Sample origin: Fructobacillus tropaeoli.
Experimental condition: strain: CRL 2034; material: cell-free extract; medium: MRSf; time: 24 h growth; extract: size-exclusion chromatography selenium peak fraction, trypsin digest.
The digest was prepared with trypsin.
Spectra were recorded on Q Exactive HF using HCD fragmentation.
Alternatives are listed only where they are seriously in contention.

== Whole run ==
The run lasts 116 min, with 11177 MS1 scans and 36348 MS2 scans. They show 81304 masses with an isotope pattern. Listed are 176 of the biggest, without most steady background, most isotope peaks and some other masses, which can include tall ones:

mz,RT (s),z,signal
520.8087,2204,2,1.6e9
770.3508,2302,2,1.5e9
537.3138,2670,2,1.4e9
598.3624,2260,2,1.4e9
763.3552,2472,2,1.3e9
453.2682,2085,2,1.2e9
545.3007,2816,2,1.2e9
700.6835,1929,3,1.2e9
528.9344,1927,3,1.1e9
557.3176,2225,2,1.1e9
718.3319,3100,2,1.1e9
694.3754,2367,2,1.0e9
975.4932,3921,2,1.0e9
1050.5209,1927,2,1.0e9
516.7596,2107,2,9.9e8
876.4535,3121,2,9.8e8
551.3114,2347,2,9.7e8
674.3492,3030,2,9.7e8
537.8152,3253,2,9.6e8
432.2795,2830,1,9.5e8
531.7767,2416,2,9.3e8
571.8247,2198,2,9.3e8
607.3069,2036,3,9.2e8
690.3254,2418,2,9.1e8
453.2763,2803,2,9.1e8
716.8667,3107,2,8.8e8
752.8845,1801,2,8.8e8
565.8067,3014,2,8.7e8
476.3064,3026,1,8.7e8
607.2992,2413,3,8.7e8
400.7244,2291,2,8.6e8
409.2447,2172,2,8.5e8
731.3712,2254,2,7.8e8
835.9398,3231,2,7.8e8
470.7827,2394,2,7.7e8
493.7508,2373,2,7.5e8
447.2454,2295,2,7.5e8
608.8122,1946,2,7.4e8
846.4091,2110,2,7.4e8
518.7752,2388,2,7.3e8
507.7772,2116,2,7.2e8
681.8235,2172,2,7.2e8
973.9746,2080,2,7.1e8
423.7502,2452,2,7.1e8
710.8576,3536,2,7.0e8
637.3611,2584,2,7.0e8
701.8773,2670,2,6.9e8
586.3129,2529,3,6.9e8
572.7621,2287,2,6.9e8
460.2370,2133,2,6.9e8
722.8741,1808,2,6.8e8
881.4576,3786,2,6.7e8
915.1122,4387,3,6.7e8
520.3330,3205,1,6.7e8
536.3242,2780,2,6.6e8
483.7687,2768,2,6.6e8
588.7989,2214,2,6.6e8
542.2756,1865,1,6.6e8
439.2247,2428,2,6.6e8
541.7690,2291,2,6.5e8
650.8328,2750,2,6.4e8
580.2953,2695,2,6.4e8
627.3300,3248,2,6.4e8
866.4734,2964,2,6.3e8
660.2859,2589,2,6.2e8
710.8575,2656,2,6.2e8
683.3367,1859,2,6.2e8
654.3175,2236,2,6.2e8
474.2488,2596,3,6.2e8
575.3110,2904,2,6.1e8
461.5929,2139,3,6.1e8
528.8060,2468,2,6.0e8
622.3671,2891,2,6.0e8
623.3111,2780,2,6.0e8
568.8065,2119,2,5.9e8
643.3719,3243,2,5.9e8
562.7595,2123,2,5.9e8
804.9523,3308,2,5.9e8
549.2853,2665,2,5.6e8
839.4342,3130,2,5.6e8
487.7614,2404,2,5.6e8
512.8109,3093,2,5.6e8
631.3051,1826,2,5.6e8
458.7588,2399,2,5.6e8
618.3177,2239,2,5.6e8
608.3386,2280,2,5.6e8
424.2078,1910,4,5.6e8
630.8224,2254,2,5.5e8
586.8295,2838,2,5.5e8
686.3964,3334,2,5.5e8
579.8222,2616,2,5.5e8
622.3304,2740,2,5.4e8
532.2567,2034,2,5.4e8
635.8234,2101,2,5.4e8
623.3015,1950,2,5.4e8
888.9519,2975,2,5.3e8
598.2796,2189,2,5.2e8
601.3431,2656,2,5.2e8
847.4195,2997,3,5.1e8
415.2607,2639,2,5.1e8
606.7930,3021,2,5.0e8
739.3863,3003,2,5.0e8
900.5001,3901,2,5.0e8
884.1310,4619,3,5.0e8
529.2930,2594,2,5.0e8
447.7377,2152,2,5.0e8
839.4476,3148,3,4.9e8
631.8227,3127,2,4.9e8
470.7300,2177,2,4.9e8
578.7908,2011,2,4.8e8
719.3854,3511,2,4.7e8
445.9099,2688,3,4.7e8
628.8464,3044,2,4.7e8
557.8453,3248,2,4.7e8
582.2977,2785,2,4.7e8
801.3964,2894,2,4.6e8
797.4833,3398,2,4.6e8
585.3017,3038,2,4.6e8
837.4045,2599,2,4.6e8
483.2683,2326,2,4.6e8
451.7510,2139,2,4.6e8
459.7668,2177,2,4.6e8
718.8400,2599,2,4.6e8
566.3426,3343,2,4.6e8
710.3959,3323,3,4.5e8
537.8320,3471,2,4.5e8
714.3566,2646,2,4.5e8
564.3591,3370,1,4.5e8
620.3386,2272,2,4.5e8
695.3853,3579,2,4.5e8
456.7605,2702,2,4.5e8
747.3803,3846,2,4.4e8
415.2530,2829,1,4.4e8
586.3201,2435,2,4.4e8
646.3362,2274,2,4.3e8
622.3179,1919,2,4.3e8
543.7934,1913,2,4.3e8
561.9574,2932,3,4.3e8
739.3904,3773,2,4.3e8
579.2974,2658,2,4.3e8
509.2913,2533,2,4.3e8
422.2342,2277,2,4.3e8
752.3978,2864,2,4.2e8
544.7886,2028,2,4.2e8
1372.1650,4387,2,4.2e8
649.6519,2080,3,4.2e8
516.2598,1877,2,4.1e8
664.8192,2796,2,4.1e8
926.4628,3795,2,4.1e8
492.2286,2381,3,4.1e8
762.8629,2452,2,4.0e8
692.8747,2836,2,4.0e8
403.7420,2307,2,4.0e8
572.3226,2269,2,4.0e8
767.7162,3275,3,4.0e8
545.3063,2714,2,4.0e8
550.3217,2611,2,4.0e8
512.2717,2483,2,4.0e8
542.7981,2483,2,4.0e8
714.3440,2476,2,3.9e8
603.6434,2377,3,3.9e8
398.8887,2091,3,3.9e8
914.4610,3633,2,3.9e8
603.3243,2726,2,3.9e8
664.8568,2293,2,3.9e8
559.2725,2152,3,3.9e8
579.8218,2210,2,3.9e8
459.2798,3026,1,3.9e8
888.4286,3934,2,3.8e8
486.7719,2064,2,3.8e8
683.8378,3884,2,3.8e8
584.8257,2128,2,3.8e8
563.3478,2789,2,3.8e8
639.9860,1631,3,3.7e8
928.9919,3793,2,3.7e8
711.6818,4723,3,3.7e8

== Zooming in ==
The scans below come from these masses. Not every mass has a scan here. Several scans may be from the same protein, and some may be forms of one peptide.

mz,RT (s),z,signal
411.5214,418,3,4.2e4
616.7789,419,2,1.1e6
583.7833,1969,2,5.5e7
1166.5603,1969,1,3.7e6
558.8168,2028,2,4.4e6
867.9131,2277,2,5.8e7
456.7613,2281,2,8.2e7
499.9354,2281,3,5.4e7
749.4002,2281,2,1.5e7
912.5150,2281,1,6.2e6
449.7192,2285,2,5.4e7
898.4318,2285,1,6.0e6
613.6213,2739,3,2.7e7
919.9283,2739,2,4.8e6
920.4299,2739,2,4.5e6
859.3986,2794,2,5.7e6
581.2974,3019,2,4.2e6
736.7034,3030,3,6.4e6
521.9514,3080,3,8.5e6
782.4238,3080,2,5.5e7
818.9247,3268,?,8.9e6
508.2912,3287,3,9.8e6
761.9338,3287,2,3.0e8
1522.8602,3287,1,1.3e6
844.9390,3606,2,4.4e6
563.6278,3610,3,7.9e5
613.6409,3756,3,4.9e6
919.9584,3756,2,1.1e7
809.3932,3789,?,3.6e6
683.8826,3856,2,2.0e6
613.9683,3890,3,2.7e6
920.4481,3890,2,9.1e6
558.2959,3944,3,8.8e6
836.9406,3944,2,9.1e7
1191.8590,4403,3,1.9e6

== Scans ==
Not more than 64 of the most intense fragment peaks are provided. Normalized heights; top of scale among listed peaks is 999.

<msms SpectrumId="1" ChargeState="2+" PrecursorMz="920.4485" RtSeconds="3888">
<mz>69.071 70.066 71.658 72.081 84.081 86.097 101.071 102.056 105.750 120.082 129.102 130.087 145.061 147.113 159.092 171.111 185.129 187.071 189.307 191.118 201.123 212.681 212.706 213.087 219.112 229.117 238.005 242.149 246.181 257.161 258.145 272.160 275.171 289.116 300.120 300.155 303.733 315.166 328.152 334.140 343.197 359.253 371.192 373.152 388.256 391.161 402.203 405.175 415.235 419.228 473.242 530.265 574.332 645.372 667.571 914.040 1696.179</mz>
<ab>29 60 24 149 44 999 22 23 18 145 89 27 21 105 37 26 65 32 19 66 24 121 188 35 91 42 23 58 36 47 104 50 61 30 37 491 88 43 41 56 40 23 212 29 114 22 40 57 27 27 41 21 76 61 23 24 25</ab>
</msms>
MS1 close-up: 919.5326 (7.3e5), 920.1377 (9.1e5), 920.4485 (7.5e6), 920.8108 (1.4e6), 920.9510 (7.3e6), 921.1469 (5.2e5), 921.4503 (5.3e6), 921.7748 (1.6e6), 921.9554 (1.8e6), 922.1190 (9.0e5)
Possible identities: {"ADIAFGN[Deamidated]GLGYDAWLQK": "good"}
From: ABC transporter substrate-binding protein (mtsA2, A0A3F3H2L0)
Ions assigned: {"86.097": "imm(L/I)", "300.155": "b3", "371.192": "b4", "120.082": "imm(F)", "388.256": "y3", "147.113": "y1", "258.145": "y2-NH3", "219.112": "internal AF", "129.102": "y1-H2O", "574.332": "y4", "191.118": "internal AF-CO", "185.129": "internal IA", "275.171": "y2", "645.372": "y5", "242.149": "internal LQ", "272.160": "a3", "257.161": "y2-H2O", "84.081": "imm(K-NH3)", "229.117": "internal DI", "343.197": "a4", "159.092": "imm(W)", "187.071": "b2", "373.152": "internal DAW", "130.087": "y1-NH3", "171.111": "internal GL", "201.123": "internal DI-CO", "101.071": "imm(Q)", "391.161": "internal AFGN[Deamidated]"}

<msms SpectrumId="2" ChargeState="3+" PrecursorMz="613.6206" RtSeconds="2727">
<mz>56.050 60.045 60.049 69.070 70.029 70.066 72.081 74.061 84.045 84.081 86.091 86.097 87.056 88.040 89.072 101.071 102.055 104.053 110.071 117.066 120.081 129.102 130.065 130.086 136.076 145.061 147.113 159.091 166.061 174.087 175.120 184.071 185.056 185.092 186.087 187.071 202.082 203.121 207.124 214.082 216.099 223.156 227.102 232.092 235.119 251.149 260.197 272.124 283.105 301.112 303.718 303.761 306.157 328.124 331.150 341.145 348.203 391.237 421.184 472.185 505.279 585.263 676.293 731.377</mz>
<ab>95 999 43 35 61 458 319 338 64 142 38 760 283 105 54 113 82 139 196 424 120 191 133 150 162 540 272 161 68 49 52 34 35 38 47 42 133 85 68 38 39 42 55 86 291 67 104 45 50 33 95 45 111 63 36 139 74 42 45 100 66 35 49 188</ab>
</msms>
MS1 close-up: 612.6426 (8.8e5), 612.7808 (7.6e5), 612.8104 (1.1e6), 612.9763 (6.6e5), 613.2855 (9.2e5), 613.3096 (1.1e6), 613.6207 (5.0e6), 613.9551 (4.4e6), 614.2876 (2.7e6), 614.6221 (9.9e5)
Possible identities: {"SGSNPHLWNDPENMIK": "good"}
From: ABC transporter substrate-binding protein (mtsA2, A0A3F3H2L0)
Ions assigned: {"60.045": "a1", "86.097": "imm(L/I)", "145.061": "b2", "70.066": "imm(P)", "117.066": "a2", "74.061": "y1 2+", "235.119": "internal PH", "87.056": "imm(N)", "147.113": "y1", "110.071": "imm(H)", "129.102": "y1-H2O", "731.377": "y6", "159.091": "imm(W)", "130.086": "y1-NH3", "84.081": "imm(K-NH3)", "341.145": "internal PEN", "104.053": "imm(M)", "202.082": "internal SN", "88.040": "imm(D)", "260.197": "y2", "472.185": "internal PENM", "232.092": "b3", "102.055": "imm(E)", "348.203": "internal PHL", "207.124": "internal PH-CO", "251.149": "internal HL", "505.279": "y4", "84.045": "imm(E-H2O)", "328.124": "b4-H2O", "227.102": "internal PE", "174.087": "internal SN-CO", "391.237": "y3", "223.156": "internal HL-CO", "214.082": "b3-H2O", "184.071": "internal SN-H2O"}

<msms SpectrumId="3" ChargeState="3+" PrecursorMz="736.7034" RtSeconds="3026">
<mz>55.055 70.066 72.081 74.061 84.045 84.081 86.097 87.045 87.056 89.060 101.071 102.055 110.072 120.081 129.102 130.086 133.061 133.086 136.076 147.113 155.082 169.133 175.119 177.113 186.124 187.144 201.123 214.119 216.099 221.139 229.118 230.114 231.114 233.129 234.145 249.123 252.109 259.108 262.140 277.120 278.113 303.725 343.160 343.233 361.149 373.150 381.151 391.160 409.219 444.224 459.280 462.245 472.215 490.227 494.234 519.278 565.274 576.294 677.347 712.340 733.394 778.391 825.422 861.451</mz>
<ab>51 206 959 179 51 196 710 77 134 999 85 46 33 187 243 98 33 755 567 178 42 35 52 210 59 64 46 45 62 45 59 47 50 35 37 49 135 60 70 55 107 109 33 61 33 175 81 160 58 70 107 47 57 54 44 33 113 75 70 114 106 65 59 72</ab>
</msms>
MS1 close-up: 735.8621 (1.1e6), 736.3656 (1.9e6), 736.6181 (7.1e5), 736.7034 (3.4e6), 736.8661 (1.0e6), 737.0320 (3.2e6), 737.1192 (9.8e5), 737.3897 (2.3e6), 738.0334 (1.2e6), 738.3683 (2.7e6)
Possible identities: {"NHELAFLVYNTQTTGGTVDK": "firm"}
From: ABC transporter substrate-binding protein (mtsA2, A0A3F3H2L0)
Ions assigned: {"72.081": "imm(V)", "86.097": "imm(L/I)", "136.076": "imm(Y)", "129.102": "y1-H2O", "84.081": "imm(K-NH3)", "120.081": "imm(F)", "74.061": "y1 2+", "147.113": "y1", "252.109": "b2", "87.056": "a1", "712.340": "b6", "565.274": "b5", "278.113": "internal YN", "130.086": "y1-NH3", "101.071": "imm(Q)", "381.151": "b3", "576.294": "y6", "262.140": "y2", "677.347": "y7", "778.391": "y8", "216.099": "internal NT", "825.422": "b7", "84.045": "imm(E-H2O)", "230.114": "internal TQ", "201.123": "internal TV", "102.055": "imm(E)", "494.234": "b4", "519.278": "y5", "110.072": "imm(H)"}

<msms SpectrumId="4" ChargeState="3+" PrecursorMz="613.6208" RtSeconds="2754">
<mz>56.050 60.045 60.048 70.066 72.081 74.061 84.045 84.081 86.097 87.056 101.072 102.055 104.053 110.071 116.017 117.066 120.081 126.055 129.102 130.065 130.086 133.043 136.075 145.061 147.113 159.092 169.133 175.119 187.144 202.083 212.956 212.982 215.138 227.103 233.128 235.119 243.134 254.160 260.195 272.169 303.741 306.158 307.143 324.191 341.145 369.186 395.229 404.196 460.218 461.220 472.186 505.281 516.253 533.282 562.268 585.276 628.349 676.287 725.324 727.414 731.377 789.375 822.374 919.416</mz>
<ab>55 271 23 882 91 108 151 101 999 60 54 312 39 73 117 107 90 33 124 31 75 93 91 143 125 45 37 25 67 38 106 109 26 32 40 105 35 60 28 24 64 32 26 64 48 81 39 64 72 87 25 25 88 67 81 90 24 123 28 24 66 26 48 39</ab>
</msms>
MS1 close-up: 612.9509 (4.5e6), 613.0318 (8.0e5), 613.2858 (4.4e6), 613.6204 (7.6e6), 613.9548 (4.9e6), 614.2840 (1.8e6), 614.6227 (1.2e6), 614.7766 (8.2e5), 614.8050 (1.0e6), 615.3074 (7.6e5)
The same precursor as scan 2 and at about the same time. The peaks in common include that scan's b2, y1, y1 2+, y2, y4 and y6.
Possible identities: {"SGSNPHLWNDPENMIK": "good"}
From: ABC transporter substrate-binding protein (mtsA2, A0A3F3H2L0)
Ions assigned: {"86.097": "imm(L/I)", "70.066": "imm(P)", "102.055": "imm(E)", "60.045": "a1", "84.045": "imm(E-H2O)", "145.061": "b2", "147.113": "y1", "129.102": "y1-H2O", "74.061": "y1 2+", "117.066": "a2", "235.119": "internal PH", "84.081": "imm(K-NH3)", "130.086": "y1-NH3", "110.071": "imm(H)", "731.377": "y6", "87.056": "imm(N)", "341.145": "internal PEN", "159.092": "imm(W)", "104.053": "imm(M)", "202.083": "internal SN", "227.103": "internal PE", "260.195": "y2", "505.281": "y4", "472.186": "internal PENM"}

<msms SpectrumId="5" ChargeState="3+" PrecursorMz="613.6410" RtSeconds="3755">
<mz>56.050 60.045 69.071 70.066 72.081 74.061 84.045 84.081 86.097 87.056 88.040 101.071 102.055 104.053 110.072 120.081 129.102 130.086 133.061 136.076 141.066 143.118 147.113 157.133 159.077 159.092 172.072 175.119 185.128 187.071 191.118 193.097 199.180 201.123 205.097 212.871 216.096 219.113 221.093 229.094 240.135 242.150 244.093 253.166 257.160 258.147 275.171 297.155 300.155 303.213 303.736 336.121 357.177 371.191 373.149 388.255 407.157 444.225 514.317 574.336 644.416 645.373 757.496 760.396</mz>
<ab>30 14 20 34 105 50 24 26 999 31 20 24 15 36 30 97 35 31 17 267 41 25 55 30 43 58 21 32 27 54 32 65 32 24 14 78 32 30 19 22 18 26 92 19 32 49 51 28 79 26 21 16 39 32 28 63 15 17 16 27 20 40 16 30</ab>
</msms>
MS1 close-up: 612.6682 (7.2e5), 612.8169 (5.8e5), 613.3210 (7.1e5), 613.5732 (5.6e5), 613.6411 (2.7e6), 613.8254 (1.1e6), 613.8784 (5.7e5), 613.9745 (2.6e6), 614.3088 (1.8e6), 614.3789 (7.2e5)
Against scan 1, the neutral mass is about 0.98 Da lighter. Recurring here: that scan's b2, b3, b4, y1, y2, y3, y4 and y5.
Possible identities: {"ADIAFGNGLGYDAWLQK": "firm"}
From: ABC transporter substrate-binding protein (mtsA2, A0A3F3H2L0)
Ions assigned: {"86.097": "imm(L/I)", "136.076": "imm(Y)", "120.081": "imm(F)", "300.155": "b3", "193.097": "internal GY-CO", "388.255": "y3", "159.092": "imm(W)", "147.113": "y1", "187.071": "b2", "275.171": "y2", "74.061": "y1 2+", "258.147": "y2-NH3", "159.077": "a2", "645.373": "y5", "129.102": "y1-H2O", "257.160": "y2-H2O", "371.191": "b4", "191.118": "internal AF-CO", "87.056": "imm(N)", "130.086": "y1-NH3", "760.396": "y6", "157.133": "internal IA-CO", "219.113": "internal AF", "373.149": "internal DAW", "185.128": "internal IA", "574.336": "y4", "84.081": "imm(K-NH3)", "242.150": "internal LQ", "101.071": "imm(Q)", "84.045": "imm(Q-NH3)", "229.094": "internal GNG", "172.072": "internal GN", "88.040": "imm(D)", "221.093": "internal GY", "336.121": "internal GYD", "407.157": "internal GYDA", "205.097": "internal FG"}

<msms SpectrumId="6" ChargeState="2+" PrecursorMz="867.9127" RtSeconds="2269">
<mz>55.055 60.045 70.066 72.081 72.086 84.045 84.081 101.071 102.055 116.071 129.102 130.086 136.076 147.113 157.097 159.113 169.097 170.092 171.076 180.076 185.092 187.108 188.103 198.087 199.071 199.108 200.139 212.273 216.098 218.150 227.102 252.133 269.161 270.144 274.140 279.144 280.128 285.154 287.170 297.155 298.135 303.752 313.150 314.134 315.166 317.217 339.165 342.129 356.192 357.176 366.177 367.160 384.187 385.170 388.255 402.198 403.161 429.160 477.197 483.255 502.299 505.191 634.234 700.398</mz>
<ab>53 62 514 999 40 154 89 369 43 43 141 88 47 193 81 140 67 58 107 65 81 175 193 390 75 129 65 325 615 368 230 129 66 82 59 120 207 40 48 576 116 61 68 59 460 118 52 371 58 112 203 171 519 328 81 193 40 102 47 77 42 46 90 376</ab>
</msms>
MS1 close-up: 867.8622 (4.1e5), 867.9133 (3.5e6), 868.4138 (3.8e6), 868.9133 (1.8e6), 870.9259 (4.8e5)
Possible identities: {"QSVSPEDYEPTNAVAK": "firm"}
From: ABC transporter substrate-binding protein (mtsA2, A0A3F3H2L0)
Ions assigned: {"72.081": "imm(V)", "216.098": "b2", "297.155": "b3-H2O", "384.187": "b4-H2O", "70.066": "imm(P)", "315.166": "b3", "198.087": "b2-H2O", "700.398": "y7", "342.129": "internal PED", "101.071": "a1", "218.150": "y2", "385.170": "b4-NH3", "227.102": "internal PE", "147.113": "y1", "188.103": "a2", "402.198": "b4", "187.108": "internal SV", "84.045": "imm(E-H2O)", "129.102": "y1-H2O", "159.113": "internal SV-CO", "199.108": "internal PT", "317.217": "y3", "429.160": "internal SPED", "634.234": "internal PEDYE", "84.081": "imm(K-NH3)", "130.086": "y1-NH3", "157.097": "internal SP-CO", "388.255": "y4", "185.092": "internal SP", "483.255": "internal PTNAV", "199.071": "b2-NH3", "313.150": "internal PTN", "169.097": "internal SV-H2O", "200.139": "y2-H2O", "60.045": "imm(S)", "314.134": "internal SPE", "274.140": "internal SVS", "356.192": "internal NAVA", "287.170": "a3", "136.076": "imm(Y)", "505.191": "internal PEDY", "102.055": "imm(E)", "502.299": "y5", "285.154": "internal NAV"}

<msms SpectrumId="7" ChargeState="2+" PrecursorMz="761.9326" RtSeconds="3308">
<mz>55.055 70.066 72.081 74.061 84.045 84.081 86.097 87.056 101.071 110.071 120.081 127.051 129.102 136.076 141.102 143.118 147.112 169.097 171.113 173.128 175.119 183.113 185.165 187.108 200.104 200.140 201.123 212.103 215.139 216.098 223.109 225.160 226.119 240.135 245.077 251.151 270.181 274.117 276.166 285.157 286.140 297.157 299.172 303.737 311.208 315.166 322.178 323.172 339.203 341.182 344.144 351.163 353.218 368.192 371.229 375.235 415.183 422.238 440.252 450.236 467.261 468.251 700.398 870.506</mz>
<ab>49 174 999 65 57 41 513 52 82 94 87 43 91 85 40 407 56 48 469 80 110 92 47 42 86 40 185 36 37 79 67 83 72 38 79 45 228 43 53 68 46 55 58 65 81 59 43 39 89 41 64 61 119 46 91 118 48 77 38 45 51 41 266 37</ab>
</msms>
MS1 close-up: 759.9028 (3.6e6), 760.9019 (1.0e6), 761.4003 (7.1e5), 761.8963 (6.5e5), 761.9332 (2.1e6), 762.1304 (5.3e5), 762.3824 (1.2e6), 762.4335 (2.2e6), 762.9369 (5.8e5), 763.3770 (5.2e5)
Possible identities: {"GIVTNPAGLPLDVTR": "firm"}
From: Periplasmic component (OppA) (R53137_KAKDMLNK_01432, A0ABM9N0L3)
Ions assigned: {"72.081": "imm(V)", "86.097": "imm(L/I)", "171.113": "b2", "143.118": "a2", "700.398": "y6", "270.181": "b3", "201.123": "internal VT", "70.066": "imm(P)", "353.218": "b4-H2O", "375.235": "y3", "175.119": "y1", "183.113": "internal VT-H2O", "371.229": "b4", "339.203": "internal PAGL", "173.128": "internal VT-CO", "216.098": "internal TN", "226.119": "internal PAG", "74.061": "imm(T)", "315.166": "internal VTN", "297.157": "internal VTN-H2O", "276.166": "y2", "87.056": "imm(N)", "467.261": "b5-H2O", "169.097": "internal PA", "141.102": "internal PA-CO", "870.506": "y8", "212.103": "internal NP"}

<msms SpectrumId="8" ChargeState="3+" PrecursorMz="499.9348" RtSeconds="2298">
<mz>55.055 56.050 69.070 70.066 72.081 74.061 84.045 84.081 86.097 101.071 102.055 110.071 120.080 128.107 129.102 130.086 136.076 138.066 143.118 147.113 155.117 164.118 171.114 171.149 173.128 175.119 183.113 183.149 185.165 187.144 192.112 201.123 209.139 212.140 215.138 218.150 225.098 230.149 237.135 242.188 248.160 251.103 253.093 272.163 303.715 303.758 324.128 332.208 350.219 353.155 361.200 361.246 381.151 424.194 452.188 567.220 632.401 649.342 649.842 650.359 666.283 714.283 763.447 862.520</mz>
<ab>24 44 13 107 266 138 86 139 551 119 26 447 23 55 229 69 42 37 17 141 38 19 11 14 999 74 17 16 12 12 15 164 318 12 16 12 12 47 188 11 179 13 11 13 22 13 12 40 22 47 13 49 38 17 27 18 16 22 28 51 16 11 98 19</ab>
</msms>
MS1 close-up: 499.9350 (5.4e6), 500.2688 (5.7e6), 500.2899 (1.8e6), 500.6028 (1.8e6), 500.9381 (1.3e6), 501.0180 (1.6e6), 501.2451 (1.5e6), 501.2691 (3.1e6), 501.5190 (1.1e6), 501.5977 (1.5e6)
Possible identities: {"TVAGDHADVSAIITK": "good"}
From: ABC transporter substrate-binding protein (mtsA2, A0A3F3H2L0)
Ions assigned: {"173.128": "a2", "86.097": "imm(L/I)", "110.071": "imm(H)", "72.081": "imm(V)", "129.102": "y1-H2O", "248.160": "y2", "201.123": "b2", "147.113": "y1", "84.081": "imm(K-NH3)", "74.061": "y1 2+", "130.086": "y1-NH3", "361.246": "y3", "230.149": "y2-H2O", "381.151": "internal AGDH", "649.842": "y13 2+ isotope", "649.342": "y13 2+", "143.118": "internal VA-CO", "183.113": "b2-H2O", "632.401": "y6", "215.138": "internal IT", "272.163": "b3", "187.144": "internal IT-CO", "225.098": "internal DH-CO", "324.128": "internal DHA", "253.093": "internal DH", "171.114": "internal VA"}
Another precursor seems to contribute: HVIFNTIR, 2+, precursor 500.29. Ions: y1 175.119, b2 237.135, b3 350.219, y5 650.359, y6 763.447, y7 862.520

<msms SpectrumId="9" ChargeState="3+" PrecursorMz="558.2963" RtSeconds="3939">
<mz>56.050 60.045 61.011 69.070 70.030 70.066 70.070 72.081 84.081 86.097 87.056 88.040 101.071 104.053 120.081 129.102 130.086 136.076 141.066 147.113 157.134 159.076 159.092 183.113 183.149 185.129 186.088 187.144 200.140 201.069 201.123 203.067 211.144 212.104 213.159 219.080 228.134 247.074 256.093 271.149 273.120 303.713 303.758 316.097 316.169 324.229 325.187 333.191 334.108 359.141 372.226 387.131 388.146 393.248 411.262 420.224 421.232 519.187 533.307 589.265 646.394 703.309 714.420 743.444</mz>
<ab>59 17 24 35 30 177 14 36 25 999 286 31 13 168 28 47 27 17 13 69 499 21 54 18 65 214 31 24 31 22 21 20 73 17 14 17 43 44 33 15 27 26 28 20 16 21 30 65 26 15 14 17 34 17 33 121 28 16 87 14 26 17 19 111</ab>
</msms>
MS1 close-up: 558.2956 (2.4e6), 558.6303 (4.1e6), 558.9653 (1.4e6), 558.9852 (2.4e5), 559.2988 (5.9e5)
Possible identities: {"ALMDSANINPLLSWK": "firm"}
From: Periplasmic component (OppA) (R53137_KAKDMLNK_01432, A0ABM9N0L3)
Ions assigned: {"86.097": "imm(L/I)", "157.134": "a2", "87.056": "imm(N)", "185.129": "b2", "70.066": "imm(P)", "104.053": "imm(M)", "420.224": "y3", "743.444": "y6", "533.307": "y4", "211.144": "internal PL", "147.113": "y1", "333.191": "y2", "183.149": "internal PL-CO", "159.092": "imm(W)", "129.102": "y1-H2O", "247.074": "internal MD", "228.134": "internal NI", "388.146": "internal DSAN", "411.262": "internal PLLS", "186.088": "internal AN", "88.040": "imm(D)", "200.140": "internal NI-CO", "325.187": "internal INP", "273.120": "internal SAN", "130.086": "y1-NH3", "334.108": "internal MDS", "646.394": "y5", "84.081": "imm(K-NH3)", "201.123": "internal LS", "324.229": "internal PLL", "159.076": "internal SA", "316.097": "internal MDS-H2O", "203.067": "internal DS", "183.113": "internal LS-H2O", "60.045": "imm(S)", "703.309": "b7", "212.104": "internal NP", "219.080": "internal MD-CO", "316.169": "b3", "589.265": "b6", "372.226": "y6 2+", "141.066": "internal SA-H2O"}

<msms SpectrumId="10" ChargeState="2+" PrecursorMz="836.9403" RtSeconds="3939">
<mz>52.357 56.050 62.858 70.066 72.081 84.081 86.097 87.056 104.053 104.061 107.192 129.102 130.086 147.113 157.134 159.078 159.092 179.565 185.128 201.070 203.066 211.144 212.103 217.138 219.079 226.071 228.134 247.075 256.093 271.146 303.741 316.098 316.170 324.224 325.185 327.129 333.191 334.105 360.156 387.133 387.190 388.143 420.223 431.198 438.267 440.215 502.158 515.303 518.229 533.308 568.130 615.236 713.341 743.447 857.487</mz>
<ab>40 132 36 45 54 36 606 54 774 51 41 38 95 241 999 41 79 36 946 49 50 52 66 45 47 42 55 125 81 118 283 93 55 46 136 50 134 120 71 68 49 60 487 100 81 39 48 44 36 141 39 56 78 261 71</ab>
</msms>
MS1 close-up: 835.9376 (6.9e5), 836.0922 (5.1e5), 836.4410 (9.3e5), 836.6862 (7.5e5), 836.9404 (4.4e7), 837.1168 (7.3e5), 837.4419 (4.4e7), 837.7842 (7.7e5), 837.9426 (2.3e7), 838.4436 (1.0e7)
Same neutral mass as scan 9, in a different charge state and at about the same time. The peaks in common include scan 9's b2, b3, y1, y2, y3, y4 and y6.
Possible identities: {"ALMDSANINPLLSWK": "firm"}
From: Periplasmic component (OppA) (R53137_KAKDMLNK_01432, A0ABM9N0L3)
Ions assigned: {"157.134": "a2", "185.128": "b2", "104.053": "imm(M)", "86.097": "imm(L/I)", "420.223": "y3", "743.447": "y6", "147.113": "y1", "533.308": "y4", "325.185": "internal INP", "333.191": "y2", "247.075": "internal MD", "334.105": "internal MDS", "431.198": "b4", "130.086": "y1-NH3", "316.098": "internal MDS-H2O", "159.092": "imm(W)", "857.487": "y7", "360.156": "internal LMD", "212.103": "internal NP", "316.170": "b3", "228.134": "internal NI", "87.056": "imm(N)", "211.144": "internal PL", "203.066": "internal DS", "219.079": "internal MD-CO", "70.066": "imm(P)", "515.303": "y4-H2O", "159.078": "internal SA", "129.102": "y1-H2O", "84.081": "imm(K-NH3)", "518.229": "b5"}

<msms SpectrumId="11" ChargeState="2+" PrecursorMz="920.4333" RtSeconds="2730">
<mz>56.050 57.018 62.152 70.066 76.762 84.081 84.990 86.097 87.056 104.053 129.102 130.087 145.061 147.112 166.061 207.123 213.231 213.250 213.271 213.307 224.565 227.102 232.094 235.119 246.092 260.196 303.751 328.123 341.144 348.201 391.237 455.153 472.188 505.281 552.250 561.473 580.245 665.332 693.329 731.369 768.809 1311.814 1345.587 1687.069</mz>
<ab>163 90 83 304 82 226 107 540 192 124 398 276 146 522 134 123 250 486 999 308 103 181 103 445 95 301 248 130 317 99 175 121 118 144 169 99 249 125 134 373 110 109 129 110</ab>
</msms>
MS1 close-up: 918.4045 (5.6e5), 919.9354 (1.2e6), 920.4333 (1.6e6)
Possible identities: {"SGSNPHLWNDPENMIK via the M+1 peak": "firm"}
From: ABC transporter substrate-binding protein (mtsA2, A0A3F3H2L0)
Ions assigned: {"86.097": "imm(L/I)", "147.112": "y1", "129.102": "y1-H2O", "731.369": "y6", "341.144": "internal PEN", "70.066": "imm(P)", "260.196": "y2", "130.087": "y1-NH3", "580.245": "b6", "84.081": "imm(K-NH3)", "87.056": "imm(N)", "391.237": "y3", "552.250": "a6", "145.061": "b2", "505.281": "y4", "693.329": "b7", "328.123": "b4-H2O", "665.332": "a7", "104.053": "imm(M)", "472.188": "internal PENM", "232.094": "b3", "348.201": "internal PHL"}

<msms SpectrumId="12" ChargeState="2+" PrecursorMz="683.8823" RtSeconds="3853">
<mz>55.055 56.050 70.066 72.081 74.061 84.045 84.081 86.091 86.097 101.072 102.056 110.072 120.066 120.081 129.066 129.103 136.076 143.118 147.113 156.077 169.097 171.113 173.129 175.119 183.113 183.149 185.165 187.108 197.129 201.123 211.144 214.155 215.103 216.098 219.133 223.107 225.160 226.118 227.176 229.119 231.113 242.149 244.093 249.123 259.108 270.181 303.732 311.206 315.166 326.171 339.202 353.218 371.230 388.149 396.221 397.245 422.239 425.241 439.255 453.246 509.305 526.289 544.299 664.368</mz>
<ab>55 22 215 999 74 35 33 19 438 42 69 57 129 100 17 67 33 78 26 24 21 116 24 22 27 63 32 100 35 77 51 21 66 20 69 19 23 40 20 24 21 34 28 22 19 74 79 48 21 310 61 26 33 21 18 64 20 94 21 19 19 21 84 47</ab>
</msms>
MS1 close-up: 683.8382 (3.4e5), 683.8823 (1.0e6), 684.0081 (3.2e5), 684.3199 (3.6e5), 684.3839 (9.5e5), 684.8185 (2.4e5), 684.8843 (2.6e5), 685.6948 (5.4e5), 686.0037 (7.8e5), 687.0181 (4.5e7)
Relative to scan 7, this peptide measures about 156.10 Da lighter. Shared peaks include scan 7's b2, b3 and b4. Shifted by that mass: scan 7's y2 to 120.066 (y1 here), y3 to 219.133 (y2 here), y6 to 544.299 (y5 here).
Possible identities: {"GIVTNPAGLPLDVT": "fair"}
From: Periplasmic component (OppA) (R53137_KAKDMLNK_01432, A0ABM9N0L3), if the peptide is right
Ions assigned: {"72.081": "imm(V)", "86.097": "imm(L/I)", "326.171": "internal PLD", "70.066": "imm(P)", "120.066": "y1", "171.113": "b2", "187.108": "internal DV-CO", "425.241": "internal PLDV", "544.299": "y5", "143.118": "a2", "201.123": "y2-H2O", "270.181": "b3", "74.061": "imm(T)", "219.133": "y2", "102.056": "y1-H2O", "215.103": "internal DV", "183.149": "internal LP-CO", "339.202": "internal PAGL", "211.144": "internal LP", "101.072": "internal AG-CO", "226.118": "internal PAG", "242.149": "internal AGL", "371.230": "b4", "353.218": "b4-H2O", "229.119": "internal LD", "439.255": "internal LPLD", "526.289": "y5-H2O", "169.097": "internal PA", "315.166": "internal VTN", "216.098": "internal TN", "129.066": "internal AG"}

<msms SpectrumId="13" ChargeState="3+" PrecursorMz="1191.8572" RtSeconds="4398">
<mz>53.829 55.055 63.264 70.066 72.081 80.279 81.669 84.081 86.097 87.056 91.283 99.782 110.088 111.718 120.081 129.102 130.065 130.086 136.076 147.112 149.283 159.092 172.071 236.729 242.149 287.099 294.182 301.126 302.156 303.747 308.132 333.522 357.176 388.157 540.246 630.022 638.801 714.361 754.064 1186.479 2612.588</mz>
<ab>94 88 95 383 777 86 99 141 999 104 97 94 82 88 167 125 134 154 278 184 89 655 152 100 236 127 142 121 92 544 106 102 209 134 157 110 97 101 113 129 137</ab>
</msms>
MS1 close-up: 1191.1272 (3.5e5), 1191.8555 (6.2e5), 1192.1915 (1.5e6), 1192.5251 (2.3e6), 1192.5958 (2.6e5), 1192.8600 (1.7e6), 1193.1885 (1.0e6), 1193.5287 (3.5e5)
Possible identities: {"LQDSQNGNFDIVVSNWNGDYPDGSTFYDMFK": "tentative"}
From: Periplasmic component (OppA) (R53137_KAKDMLNK_01432, A0ABM9N0L3), if the peptide is right
Ions assigned: {"86.097": "imm(L/I)", "72.081": "imm(V)", "159.092": "imm(W)", "70.066": "imm(P)", "136.076": "imm(Y)", "242.149": "b2", "357.176": "b3", "147.112": "y1", "120.081": "imm(F)", "540.246": "y4", "130.086": "y1-NH3", "172.071": "internal NG", "294.182": "y2", "84.081": "imm(K-NH3)", "287.099": "internal NGD", "129.102": "y1-H2O", "301.126": "internal NW", "87.056": "imm(N)"}

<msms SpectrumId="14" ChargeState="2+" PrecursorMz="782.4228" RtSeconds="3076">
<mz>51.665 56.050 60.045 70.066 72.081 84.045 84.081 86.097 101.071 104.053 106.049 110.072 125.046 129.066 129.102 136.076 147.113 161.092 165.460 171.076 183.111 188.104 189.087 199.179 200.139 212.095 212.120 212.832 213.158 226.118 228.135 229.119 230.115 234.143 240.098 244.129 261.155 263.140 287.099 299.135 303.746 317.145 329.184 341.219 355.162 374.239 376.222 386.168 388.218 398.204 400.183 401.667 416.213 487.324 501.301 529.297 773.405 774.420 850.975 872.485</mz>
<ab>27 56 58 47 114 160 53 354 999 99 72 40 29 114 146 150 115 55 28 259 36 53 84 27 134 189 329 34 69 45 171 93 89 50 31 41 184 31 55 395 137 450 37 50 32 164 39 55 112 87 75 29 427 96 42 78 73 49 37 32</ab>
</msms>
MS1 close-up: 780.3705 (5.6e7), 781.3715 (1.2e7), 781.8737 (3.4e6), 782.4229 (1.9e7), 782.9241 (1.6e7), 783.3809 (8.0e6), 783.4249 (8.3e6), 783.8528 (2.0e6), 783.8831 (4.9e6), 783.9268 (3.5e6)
Possible identities: {"STQVLYVGNDILNK": "firm"}
From: ABC transporter substrate-binding protein (mtsA2, A0A3F3H2L0)
Ions assigned: {"101.071": "imm(Q)", "317.145": "b3", "416.213": "b4", "299.135": "b3-H2O", "86.097": "imm(L/I)", "171.076": "b2-H2O", "261.155": "y2", "228.135": "internal QV", "374.239": "y3", "84.045": "imm(Q-NH3)", "136.076": "imm(Y)", "129.102": "y1-H2O", "200.139": "internal QV-CO", "147.113": "y1", "72.081": "imm(V)", "388.218": "a4", "487.324": "y4", "229.119": "internal DI", "230.115": "internal TQ", "398.204": "b4-H2O", "189.087": "b2", "529.297": "b5", "400.183": "internal GNDI", "213.158": "internal VL", "60.045": "a1", "287.099": "internal GND", "386.168": "internal VGND", "161.092": "a2", "84.081": "imm(K-NH3)", "341.219": "internal QVL", "501.301": "a5", "244.129": "y2-NH3", "376.222": "internal VLY", "329.184": "internal TQV", "872.485": "y8", "263.140": "internal YV"}

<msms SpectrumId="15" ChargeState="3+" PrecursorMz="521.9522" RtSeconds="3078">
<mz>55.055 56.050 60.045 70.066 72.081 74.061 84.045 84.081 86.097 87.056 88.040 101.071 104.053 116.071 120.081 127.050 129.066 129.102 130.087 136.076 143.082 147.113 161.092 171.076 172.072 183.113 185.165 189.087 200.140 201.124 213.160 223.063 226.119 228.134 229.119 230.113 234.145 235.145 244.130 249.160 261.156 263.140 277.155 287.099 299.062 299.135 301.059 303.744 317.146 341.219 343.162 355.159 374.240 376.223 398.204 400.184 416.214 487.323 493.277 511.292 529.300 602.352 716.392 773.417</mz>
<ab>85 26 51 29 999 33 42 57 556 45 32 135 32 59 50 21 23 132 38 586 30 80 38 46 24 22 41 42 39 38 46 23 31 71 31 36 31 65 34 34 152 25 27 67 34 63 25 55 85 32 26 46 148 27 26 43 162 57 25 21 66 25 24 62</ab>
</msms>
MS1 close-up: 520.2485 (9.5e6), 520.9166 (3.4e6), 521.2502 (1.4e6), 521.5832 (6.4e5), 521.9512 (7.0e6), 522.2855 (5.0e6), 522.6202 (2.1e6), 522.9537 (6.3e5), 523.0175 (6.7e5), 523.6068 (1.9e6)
Same neutral mass as scan 14, in a different charge state and at about the same time. Shared peaks include that scan's b2, b3, b4, b5, y1, y2, y3 and y4.
Possible identities: {"STQVLYVGNDILNK": "firm"}
From: ABC transporter substrate-binding protein (mtsA2, A0A3F3H2L0)
Ions assigned: {"72.081": "imm(V)", "136.076": "imm(Y)", "86.097": "imm(L/I)", "416.214": "b4", "261.156": "y2", "374.240": "y3", "101.071": "imm(Q)", "129.102": "y1-H2O", "317.146": "b3", "147.113": "y1", "228.134": "internal QV", "287.099": "internal GND", "529.300": "b5", "235.145": "internal YV-CO", "299.135": "b3-H2O", "773.417": "y7", "84.081": "imm(K-NH3)", "487.323": "y4", "60.045": "a1", "213.160": "internal VL", "171.076": "b2-H2O", "87.056": "imm(N)", "400.184": "internal GNDI", "84.045": "imm(Q-NH3)", "189.087": "b2", "185.165": "internal VL-CO", "200.140": "internal QV-CO", "161.092": "a2", "201.124": "internal DI-CO", "130.087": "y1-NH3", "230.113": "internal TQ", "244.130": "y2-NH3", "249.160": "internal LY-CO", "74.061": "y1 2+", "88.040": "imm(D)", "341.219": "internal QVL", "229.119": "internal DI", "376.223": "internal VLY", "277.155": "internal LY", "398.204": "b4-H2O", "343.162": "internal NDI", "263.140": "internal YV", "602.352": "y5", "716.392": "y6", "172.072": "internal GN", "511.292": "b5-H2O"}

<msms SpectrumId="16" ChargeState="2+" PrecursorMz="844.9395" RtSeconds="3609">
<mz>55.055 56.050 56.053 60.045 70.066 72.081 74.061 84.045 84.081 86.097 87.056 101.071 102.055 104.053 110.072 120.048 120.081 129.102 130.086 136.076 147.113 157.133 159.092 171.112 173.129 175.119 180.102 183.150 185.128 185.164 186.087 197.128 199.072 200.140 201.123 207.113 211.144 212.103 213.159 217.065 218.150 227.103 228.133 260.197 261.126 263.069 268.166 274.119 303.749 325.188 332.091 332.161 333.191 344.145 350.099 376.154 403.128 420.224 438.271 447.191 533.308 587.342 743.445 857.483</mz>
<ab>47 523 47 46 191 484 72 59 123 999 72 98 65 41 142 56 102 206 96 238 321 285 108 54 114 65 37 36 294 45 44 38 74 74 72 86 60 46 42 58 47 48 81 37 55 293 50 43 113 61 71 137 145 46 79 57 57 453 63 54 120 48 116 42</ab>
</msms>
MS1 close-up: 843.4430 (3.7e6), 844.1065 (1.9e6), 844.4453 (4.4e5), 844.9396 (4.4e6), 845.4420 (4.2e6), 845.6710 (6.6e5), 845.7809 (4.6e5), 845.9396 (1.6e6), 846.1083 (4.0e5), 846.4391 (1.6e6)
Relative to scan 9, the neutral mass is about 16.00 Da heavier. Recurring here: that scan's b2, y1, y2, y3, y4 and y6. Moved by the same mass: that scan's b3 to 332.161.
Possible identities: {"ALM[Oxidation]DSANINPLLSWK": "firm"}
From: Periplasmic component (OppA) (R53137_KAKDMLNK_01432, A0ABM9N0L3)
Ions assigned: {"86.097": "imm(L/I)", "420.224": "y3", "147.113": "y1", "185.128": "b2", "263.069": "internal M[Oxidation]D", "157.133": "a2", "129.102": "y1-H2O", "70.066": "imm(P)", "333.191": "y2", "332.161": "b3", "84.081": "imm(K-NH3)", "533.308": "y4", "743.445": "y6", "173.129": "internal LS-CO", "159.092": "imm(W)", "130.086": "y1-NH3", "228.133": "internal NI", "350.099": "internal M[Oxidation]DS", "200.140": "internal NI-CO", "87.056": "imm(N)", "201.123": "internal LS", "332.091": "internal M[Oxidation]DS-H2O", "438.271": "internal INPL", "325.188": "internal INP", "211.144": "internal PL", "376.154": "internal LM[Oxidation]D", "261.126": "internal LM[Oxidation]", "447.191": "b4", "268.166": "b3-CH4SO", "60.045": "imm(S)", "212.103": "internal NP", "186.087": "internal AN", "274.119": "internal SW", "857.483": "y7", "104.053": "imm(M)", "183.150": "internal PL-CO"}

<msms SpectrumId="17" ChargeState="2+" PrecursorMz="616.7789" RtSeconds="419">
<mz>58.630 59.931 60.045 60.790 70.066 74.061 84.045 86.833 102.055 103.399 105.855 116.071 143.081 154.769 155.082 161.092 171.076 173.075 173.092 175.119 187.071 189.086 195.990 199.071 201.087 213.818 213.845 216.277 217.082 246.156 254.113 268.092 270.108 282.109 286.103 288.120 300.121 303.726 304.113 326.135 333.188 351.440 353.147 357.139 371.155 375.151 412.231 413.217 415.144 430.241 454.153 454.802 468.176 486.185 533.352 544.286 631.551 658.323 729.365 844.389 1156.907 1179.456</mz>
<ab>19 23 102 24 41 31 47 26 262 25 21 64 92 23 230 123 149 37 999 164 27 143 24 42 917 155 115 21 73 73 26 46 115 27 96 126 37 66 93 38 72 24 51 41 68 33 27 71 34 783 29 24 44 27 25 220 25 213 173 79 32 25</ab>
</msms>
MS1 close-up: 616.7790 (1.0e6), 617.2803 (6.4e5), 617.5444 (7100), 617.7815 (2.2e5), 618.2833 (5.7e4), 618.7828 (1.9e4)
Possible identities: {"AESTDANNPSAR": "firm"}
From: Periplasmic component (OppA) (R53137_KAKDMLNK_01432, A0ABM9N0L3)
Ions assigned: {"173.092": "a2", "201.087": "b2", "430.241": "y4", "102.055": "imm(E)", "544.286": "y5", "658.323": "y6", "729.365": "y7", "175.119": "y1", "171.076": "internal ST-H2O", "189.086": "internal ST", "288.120": "b3", "161.092": "internal ST-CO", "270.108": "b3-H2O", "60.045": "imm(S)", "286.103": "internal STD-H2O", "304.113": "internal STD", "844.389": "y8", "217.082": "internal ES", "246.156": "y2", "333.188": "y3", "413.217": "y4-NH3", "371.155": "b4-H2O", "84.045": "imm(E-H2O)", "199.071": "internal ES-H2O", "70.066": "imm(P)", "375.151": "internal STDA", "74.061": "imm(T)", "187.071": "internal DA", "412.231": "y4-H2O", "486.185": "b5-H2O"}

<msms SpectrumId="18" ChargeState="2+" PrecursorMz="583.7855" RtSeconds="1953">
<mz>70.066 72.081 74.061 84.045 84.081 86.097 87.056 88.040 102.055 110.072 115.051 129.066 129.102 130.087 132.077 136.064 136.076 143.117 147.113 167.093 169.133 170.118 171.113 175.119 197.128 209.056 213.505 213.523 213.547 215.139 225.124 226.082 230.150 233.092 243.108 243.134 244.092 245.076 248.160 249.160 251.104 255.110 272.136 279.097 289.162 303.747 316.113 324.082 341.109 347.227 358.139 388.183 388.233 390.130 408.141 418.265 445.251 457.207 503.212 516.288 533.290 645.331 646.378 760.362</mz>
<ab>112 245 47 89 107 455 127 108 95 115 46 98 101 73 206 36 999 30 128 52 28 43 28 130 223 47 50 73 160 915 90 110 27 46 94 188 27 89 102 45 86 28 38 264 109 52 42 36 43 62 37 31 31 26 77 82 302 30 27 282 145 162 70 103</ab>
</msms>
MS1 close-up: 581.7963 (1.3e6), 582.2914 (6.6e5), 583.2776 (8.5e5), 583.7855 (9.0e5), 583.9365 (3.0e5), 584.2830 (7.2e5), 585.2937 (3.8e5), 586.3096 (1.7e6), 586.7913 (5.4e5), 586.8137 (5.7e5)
Possible identities: {"NQDYIDAVTK": "firm"}
From: Periplasmic component (OppA) (R53137_KAKDMLNK_01432, A0ABM9N0L3)
Ions assigned: {"136.076": "imm(Y)", "86.097": "imm(L/I)", "72.081": "imm(V)", "533.290": "y5", "147.113": "y1", "87.056": "a1", "226.082": "b2-NH3", "88.040": "imm(D)", "84.081": "imm(K-NH3)", "248.160": "y2", "129.102": "y1-H2O", "243.108": "b2", "84.045": "imm(Q-NH3)", "418.265": "y4", "130.087": "y1-NH3", "646.378": "y6", "347.227": "y3", "74.061": "imm(T)", "341.109": "b3-NH3", "358.139": "b3", "230.150": "y2-H2O"}

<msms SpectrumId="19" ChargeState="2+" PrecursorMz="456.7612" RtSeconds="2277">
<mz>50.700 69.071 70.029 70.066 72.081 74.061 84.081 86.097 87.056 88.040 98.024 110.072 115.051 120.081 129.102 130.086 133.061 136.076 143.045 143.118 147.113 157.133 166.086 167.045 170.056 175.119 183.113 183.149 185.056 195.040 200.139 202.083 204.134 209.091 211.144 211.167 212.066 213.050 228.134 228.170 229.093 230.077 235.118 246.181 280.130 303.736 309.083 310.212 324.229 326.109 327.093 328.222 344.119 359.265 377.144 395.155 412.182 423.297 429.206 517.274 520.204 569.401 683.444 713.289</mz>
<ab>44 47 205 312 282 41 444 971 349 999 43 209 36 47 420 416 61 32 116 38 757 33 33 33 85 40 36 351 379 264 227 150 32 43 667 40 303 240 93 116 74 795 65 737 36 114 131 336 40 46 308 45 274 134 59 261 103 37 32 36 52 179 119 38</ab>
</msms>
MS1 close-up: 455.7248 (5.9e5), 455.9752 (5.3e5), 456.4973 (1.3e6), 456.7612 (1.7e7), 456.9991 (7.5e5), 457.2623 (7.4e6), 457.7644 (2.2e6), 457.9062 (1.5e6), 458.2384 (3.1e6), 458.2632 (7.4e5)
Possible identities: {"DNNIPIVK": "firm"}
From: ABC transporter substrate-binding protein (mtsA2, A0A3F3H2L0)
Ions assigned: {"88.040": "a1", "86.097": "imm(L/I)", "230.077": "b2", "147.113": "y1", "246.181": "y2", "211.144": "internal IP", "84.081": "imm(K-NH3)", "129.102": "y1-H2O", "130.086": "y1-NH3", "183.149": "internal IP-CO", "87.056": "imm(N)", "310.212": "internal PIV", "70.066": "imm(P)", "327.093": "b3-NH3", "212.066": "b2-H2O", "72.081": "imm(V)", "344.119": "b3", "213.050": "b2-NH3", "200.139": "internal NI-CO", "569.401": "y5", "202.083": "a2", "359.265": "y3", "683.444": "y6", "228.170": "y2-H2O", "228.134": "internal NI", "229.093": "internal NN", "326.109": "b3-H2O", "324.229": "internal IPI", "423.297": "internal IPIV"}

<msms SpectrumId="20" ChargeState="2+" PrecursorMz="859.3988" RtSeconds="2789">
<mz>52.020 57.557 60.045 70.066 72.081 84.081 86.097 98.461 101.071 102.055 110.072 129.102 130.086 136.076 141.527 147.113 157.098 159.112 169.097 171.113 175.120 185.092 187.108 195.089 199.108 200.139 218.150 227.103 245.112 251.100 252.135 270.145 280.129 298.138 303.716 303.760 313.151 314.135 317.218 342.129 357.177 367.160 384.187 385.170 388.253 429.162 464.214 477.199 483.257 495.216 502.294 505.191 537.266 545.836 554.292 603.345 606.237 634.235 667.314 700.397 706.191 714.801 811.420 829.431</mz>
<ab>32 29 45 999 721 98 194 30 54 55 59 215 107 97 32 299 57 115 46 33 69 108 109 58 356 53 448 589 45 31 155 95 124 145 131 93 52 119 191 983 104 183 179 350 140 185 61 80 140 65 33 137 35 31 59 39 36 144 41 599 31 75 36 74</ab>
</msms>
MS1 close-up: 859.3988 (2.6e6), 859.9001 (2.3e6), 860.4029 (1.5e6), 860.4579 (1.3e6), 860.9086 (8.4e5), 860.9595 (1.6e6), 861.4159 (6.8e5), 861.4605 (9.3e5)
Relative to scan 6, the neutral mass is about 17.03 Da lighter. The peaks in common include that scan's y1, y2, y3, y4, y5 and y7. Moved by the same mass: scan 6's b3 to 298.138, b4 to 385.170.
Possible identities: {"[Gln->pyro-Glu]-QSVSPEDYEPTNAVAK": "firm"}
From: ABC transporter substrate-binding protein (mtsA2, A0A3F3H2L0)
Ions assigned: {"70.066": "imm(P)", "342.129": "internal PED", "72.081": "imm(V)", "700.397": "y7", "227.103": "internal PE", "218.150": "y2", "199.108": "internal PT", "385.170": "b4", "147.113": "y1", "129.102": "y1-H2O", "317.218": "y3", "429.162": "internal SPED", "367.160": "b4-H2O", "384.187": "internal PTNA", "298.138": "b3", "634.235": "internal PEDYE", "388.253": "y4", "483.257": "internal PTNAV", "505.191": "internal PEDY", "280.129": "b3-H2O", "314.135": "internal SPE", "159.112": "internal SV-CO", "187.108": "internal SV", "185.092": "internal SP", "130.086": "y1-NH3", "357.177": "a4", "84.081": "imm(K-NH3)", "136.076": "imm(Y)", "270.145": "a3", "829.431": "y8", "464.214": "b5-H2O", "554.292": "internal PTNAVA", "157.098": "internal SP-CO", "102.055": "imm(E)", "101.071": "imm(Q)", "200.139": "y2-H2O", "313.151": "internal PTN", "169.097": "internal SV-H2O", "60.045": "imm(S)", "667.314": "y12 2+", "603.345": "y6", "811.420": "y8-H2O", "502.294": "y5", "171.113": "internal AV"}

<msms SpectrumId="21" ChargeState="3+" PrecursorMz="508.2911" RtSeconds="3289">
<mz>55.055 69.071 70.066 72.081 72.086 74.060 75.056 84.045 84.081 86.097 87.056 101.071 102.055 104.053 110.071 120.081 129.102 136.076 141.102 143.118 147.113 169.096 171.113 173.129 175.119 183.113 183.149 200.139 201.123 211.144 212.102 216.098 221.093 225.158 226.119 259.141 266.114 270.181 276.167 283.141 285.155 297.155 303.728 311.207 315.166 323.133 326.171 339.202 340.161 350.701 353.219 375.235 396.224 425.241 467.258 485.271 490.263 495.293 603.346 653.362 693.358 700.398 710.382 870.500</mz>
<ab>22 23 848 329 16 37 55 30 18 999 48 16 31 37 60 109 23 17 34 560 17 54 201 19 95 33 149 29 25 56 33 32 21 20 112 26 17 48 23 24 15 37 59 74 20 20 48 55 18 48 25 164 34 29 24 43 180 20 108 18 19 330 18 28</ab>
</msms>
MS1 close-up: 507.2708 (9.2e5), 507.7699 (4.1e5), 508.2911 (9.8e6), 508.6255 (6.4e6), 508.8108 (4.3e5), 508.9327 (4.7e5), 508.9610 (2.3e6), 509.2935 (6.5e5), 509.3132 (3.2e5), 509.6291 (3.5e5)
Same neutral mass as scan 7, in a different charge state and at about the same time. Shared peaks include scan 7's b2, b3, y1, y2, y3, y6 and y8.
Possible identities: {"GIVTNPAGLPLDVTR": "firm"}
From: Periplasmic component (OppA) (R53137_KAKDMLNK_01432, A0ABM9N0L3)
Ions assigned: {"86.097": "imm(L/I)", "70.066": "imm(P)", "143.118": "a2", "700.398": "y6", "72.081": "imm(V)", "171.113": "b2", "490.263": "y4", "375.235": "y3", "183.149": "internal LP-CO", "226.119": "internal PAG", "603.346": "y5", "175.119": "y1", "211.144": "internal LP", "339.202": "internal PAGL", "169.096": "internal PA", "350.701": "y6 2+", "87.056": "imm(N)", "270.181": "b3", "326.171": "internal PLD", "485.271": "b5", "74.060": "imm(T)", "297.155": "internal VTN-H2O", "141.102": "internal PA-CO", "183.113": "internal VT-H2O", "212.102": "internal NP", "216.098": "internal TN", "425.241": "internal PLDV", "870.500": "y8", "259.141": "y2-NH3", "353.219": "b4-H2O", "201.123": "internal VT", "283.141": "internal NPA", "467.258": "b5-H2O", "276.167": "y2", "315.166": "internal VTN", "173.129": "internal VT-CO", "693.358": "b8-NH3", "710.382": "b8", "653.362": "b7", "340.161": "internal NPAG"}

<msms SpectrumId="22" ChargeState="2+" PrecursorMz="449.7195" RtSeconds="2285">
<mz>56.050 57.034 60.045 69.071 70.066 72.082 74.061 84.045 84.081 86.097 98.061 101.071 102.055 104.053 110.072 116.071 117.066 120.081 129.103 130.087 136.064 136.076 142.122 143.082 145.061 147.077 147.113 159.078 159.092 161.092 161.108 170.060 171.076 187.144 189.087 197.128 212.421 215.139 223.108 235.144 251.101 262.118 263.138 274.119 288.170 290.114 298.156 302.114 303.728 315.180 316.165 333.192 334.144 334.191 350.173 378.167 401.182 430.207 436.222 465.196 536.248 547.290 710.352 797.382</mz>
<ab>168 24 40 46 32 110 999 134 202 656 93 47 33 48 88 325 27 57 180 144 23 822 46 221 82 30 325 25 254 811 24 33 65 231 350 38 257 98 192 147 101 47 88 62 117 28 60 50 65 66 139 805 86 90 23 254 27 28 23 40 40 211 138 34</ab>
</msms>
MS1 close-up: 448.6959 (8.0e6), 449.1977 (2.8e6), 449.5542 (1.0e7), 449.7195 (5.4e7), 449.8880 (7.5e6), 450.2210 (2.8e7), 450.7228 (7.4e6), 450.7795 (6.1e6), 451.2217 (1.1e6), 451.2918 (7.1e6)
Possible identities: {"TSYVDWK": "firm"}
From: ABC transporter substrate-binding protein (mtsA2, A0A3F3H2L0)
Ions assigned: {"74.061": "a1", "136.076": "imm(Y)", "161.092": "a2", "333.192": "y2", "189.087": "b2", "147.113": "y1", "378.167": "internal YVD", "159.092": "imm(W)", "547.290": "y4", "84.081": "imm(K-NH3)", "223.108": "internal SY-CO", "129.103": "y1-H2O", "235.144": "internal YV-CO", "130.087": "y1-NH3", "316.165": "y2-NH3", "710.352": "y5", "72.082": "imm(V)", "251.101": "internal SY", "263.138": "internal YV", "334.144": "b3-H2O", "315.180": "y2-H2O", "171.076": "b2-H2O", "274.119": "internal DW-CO", "302.114": "internal DW", "465.196": "internal SYVD", "60.045": "imm(S)", "797.382": "y6", "430.207": "y3-H2O", "401.182": "internal VDW", "350.173": "internal SYV"}

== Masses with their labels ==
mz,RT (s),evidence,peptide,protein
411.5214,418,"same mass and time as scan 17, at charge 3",AESTDANNPSAR,Periplasmic component (OppA) (A0ABM9N0L3)
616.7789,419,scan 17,AESTDANNPSAR,Periplasmic component (OppA) (A0ABM9N0L3)
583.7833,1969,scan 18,NQDYIDAVTK,Periplasmic component (OppA) (A0ABM9N0L3)
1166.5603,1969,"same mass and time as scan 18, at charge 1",NQDYIDAVTK,Periplasmic component (OppA) (A0ABM9N0L3)
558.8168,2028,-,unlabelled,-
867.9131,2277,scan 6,QSVSPEDYEPTNAVAK,mtsA2
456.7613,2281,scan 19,DNNIPIVK,mtsA2
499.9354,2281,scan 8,TVAGDHADVSAIITK,mtsA2
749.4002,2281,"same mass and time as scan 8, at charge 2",TVAGDHADVSAIITK,mtsA2
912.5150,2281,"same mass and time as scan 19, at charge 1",DNNIPIVK,mtsA2
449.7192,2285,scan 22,TSYVDWK,mtsA2
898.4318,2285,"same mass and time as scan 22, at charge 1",TSYVDWK,mtsA2
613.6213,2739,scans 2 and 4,SGSNPHLWNDPENMIK,mtsA2
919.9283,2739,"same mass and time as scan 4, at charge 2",SGSNPHLWNDPENMIK,mtsA2
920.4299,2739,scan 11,SGSNPHLWNDPENMIK via the M+1 peak,mtsA2
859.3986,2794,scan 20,[Gln->pyro-Glu]-QSVSPEDYEPTNAVAK,mtsA2
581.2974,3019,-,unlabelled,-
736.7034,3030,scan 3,NHELAFLVYNTQTTGGTVDK,mtsA2
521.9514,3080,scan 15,STQVLYVGNDILNK,mtsA2
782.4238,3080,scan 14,STQVLYVGNDILNK,mtsA2
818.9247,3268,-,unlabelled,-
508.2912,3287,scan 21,GIVTNPAGLPLDVTR,Periplasmic component (OppA) (A0ABM9N0L3)
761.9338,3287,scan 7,GIVTNPAGLPLDVTR,Periplasmic component (OppA) (A0ABM9N0L3)
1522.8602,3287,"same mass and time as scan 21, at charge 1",GIVTNPAGLPLDVTR,Periplasmic component (OppA) (A0ABM9N0L3)
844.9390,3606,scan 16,ALM[Oxidation]DSANINPLLSWK,Periplasmic component (OppA) (A0ABM9N0L3)
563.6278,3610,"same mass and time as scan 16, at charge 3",ALM[Oxidation]DSANINPLLSWK,Periplasmic component (OppA) (A0ABM9N0L3)
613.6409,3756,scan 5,ADIAFGNGLGYDAWLQK,mtsA2
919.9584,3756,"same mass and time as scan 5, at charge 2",ADIAFGNGLGYDAWLQK,mtsA2
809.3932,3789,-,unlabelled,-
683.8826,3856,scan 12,GIVTNPAGLPLDVT (uncertain),"Periplasmic component (OppA) (A0ABM9N0L3), if the peptide is right"
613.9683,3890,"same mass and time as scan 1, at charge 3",ADIAFGN[Deamidated]GLGYDAWLQK,mtsA2
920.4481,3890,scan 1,ADIAFGN[Deamidated]GLGYDAWLQK,mtsA2
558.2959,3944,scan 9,ALMDSANINPLLSWK,Periplasmic component (OppA) (A0ABM9N0L3)
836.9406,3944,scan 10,ALMDSANINPLLSWK,Periplasmic component (OppA) (A0ABM9N0L3)
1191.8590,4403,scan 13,LQDSQNGNFDIVVSNWNGDYPDGSTFYDMFK (uncertain),"Periplasmic component (OppA) (A0ABM9N0L3), if the peptide is right"

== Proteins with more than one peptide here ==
- Scans 1, 2, 3, 4, 5, 6, 8, 11, 14, 15, 19, 20 and 22: 8 peptides of ABC transporter substrate-binding protein (mtsA2, A0A3F3H2L0). These scans cover residues 56-86, 91-107, 114-127, 129-144, 241-260, 267-274 and 283-289 of its 302 residues.
- Scans 7, 9, 10, 16, 17, 18 and 21: 4 peptides of Periplasmic component (OppA) (R53137_KAKDMLNK_01432, A0ABM9N0L3). These scans cover residues 472-493, 503-517 and 528-542 of its 546 residues. Scans 12 and 13 may belong here too.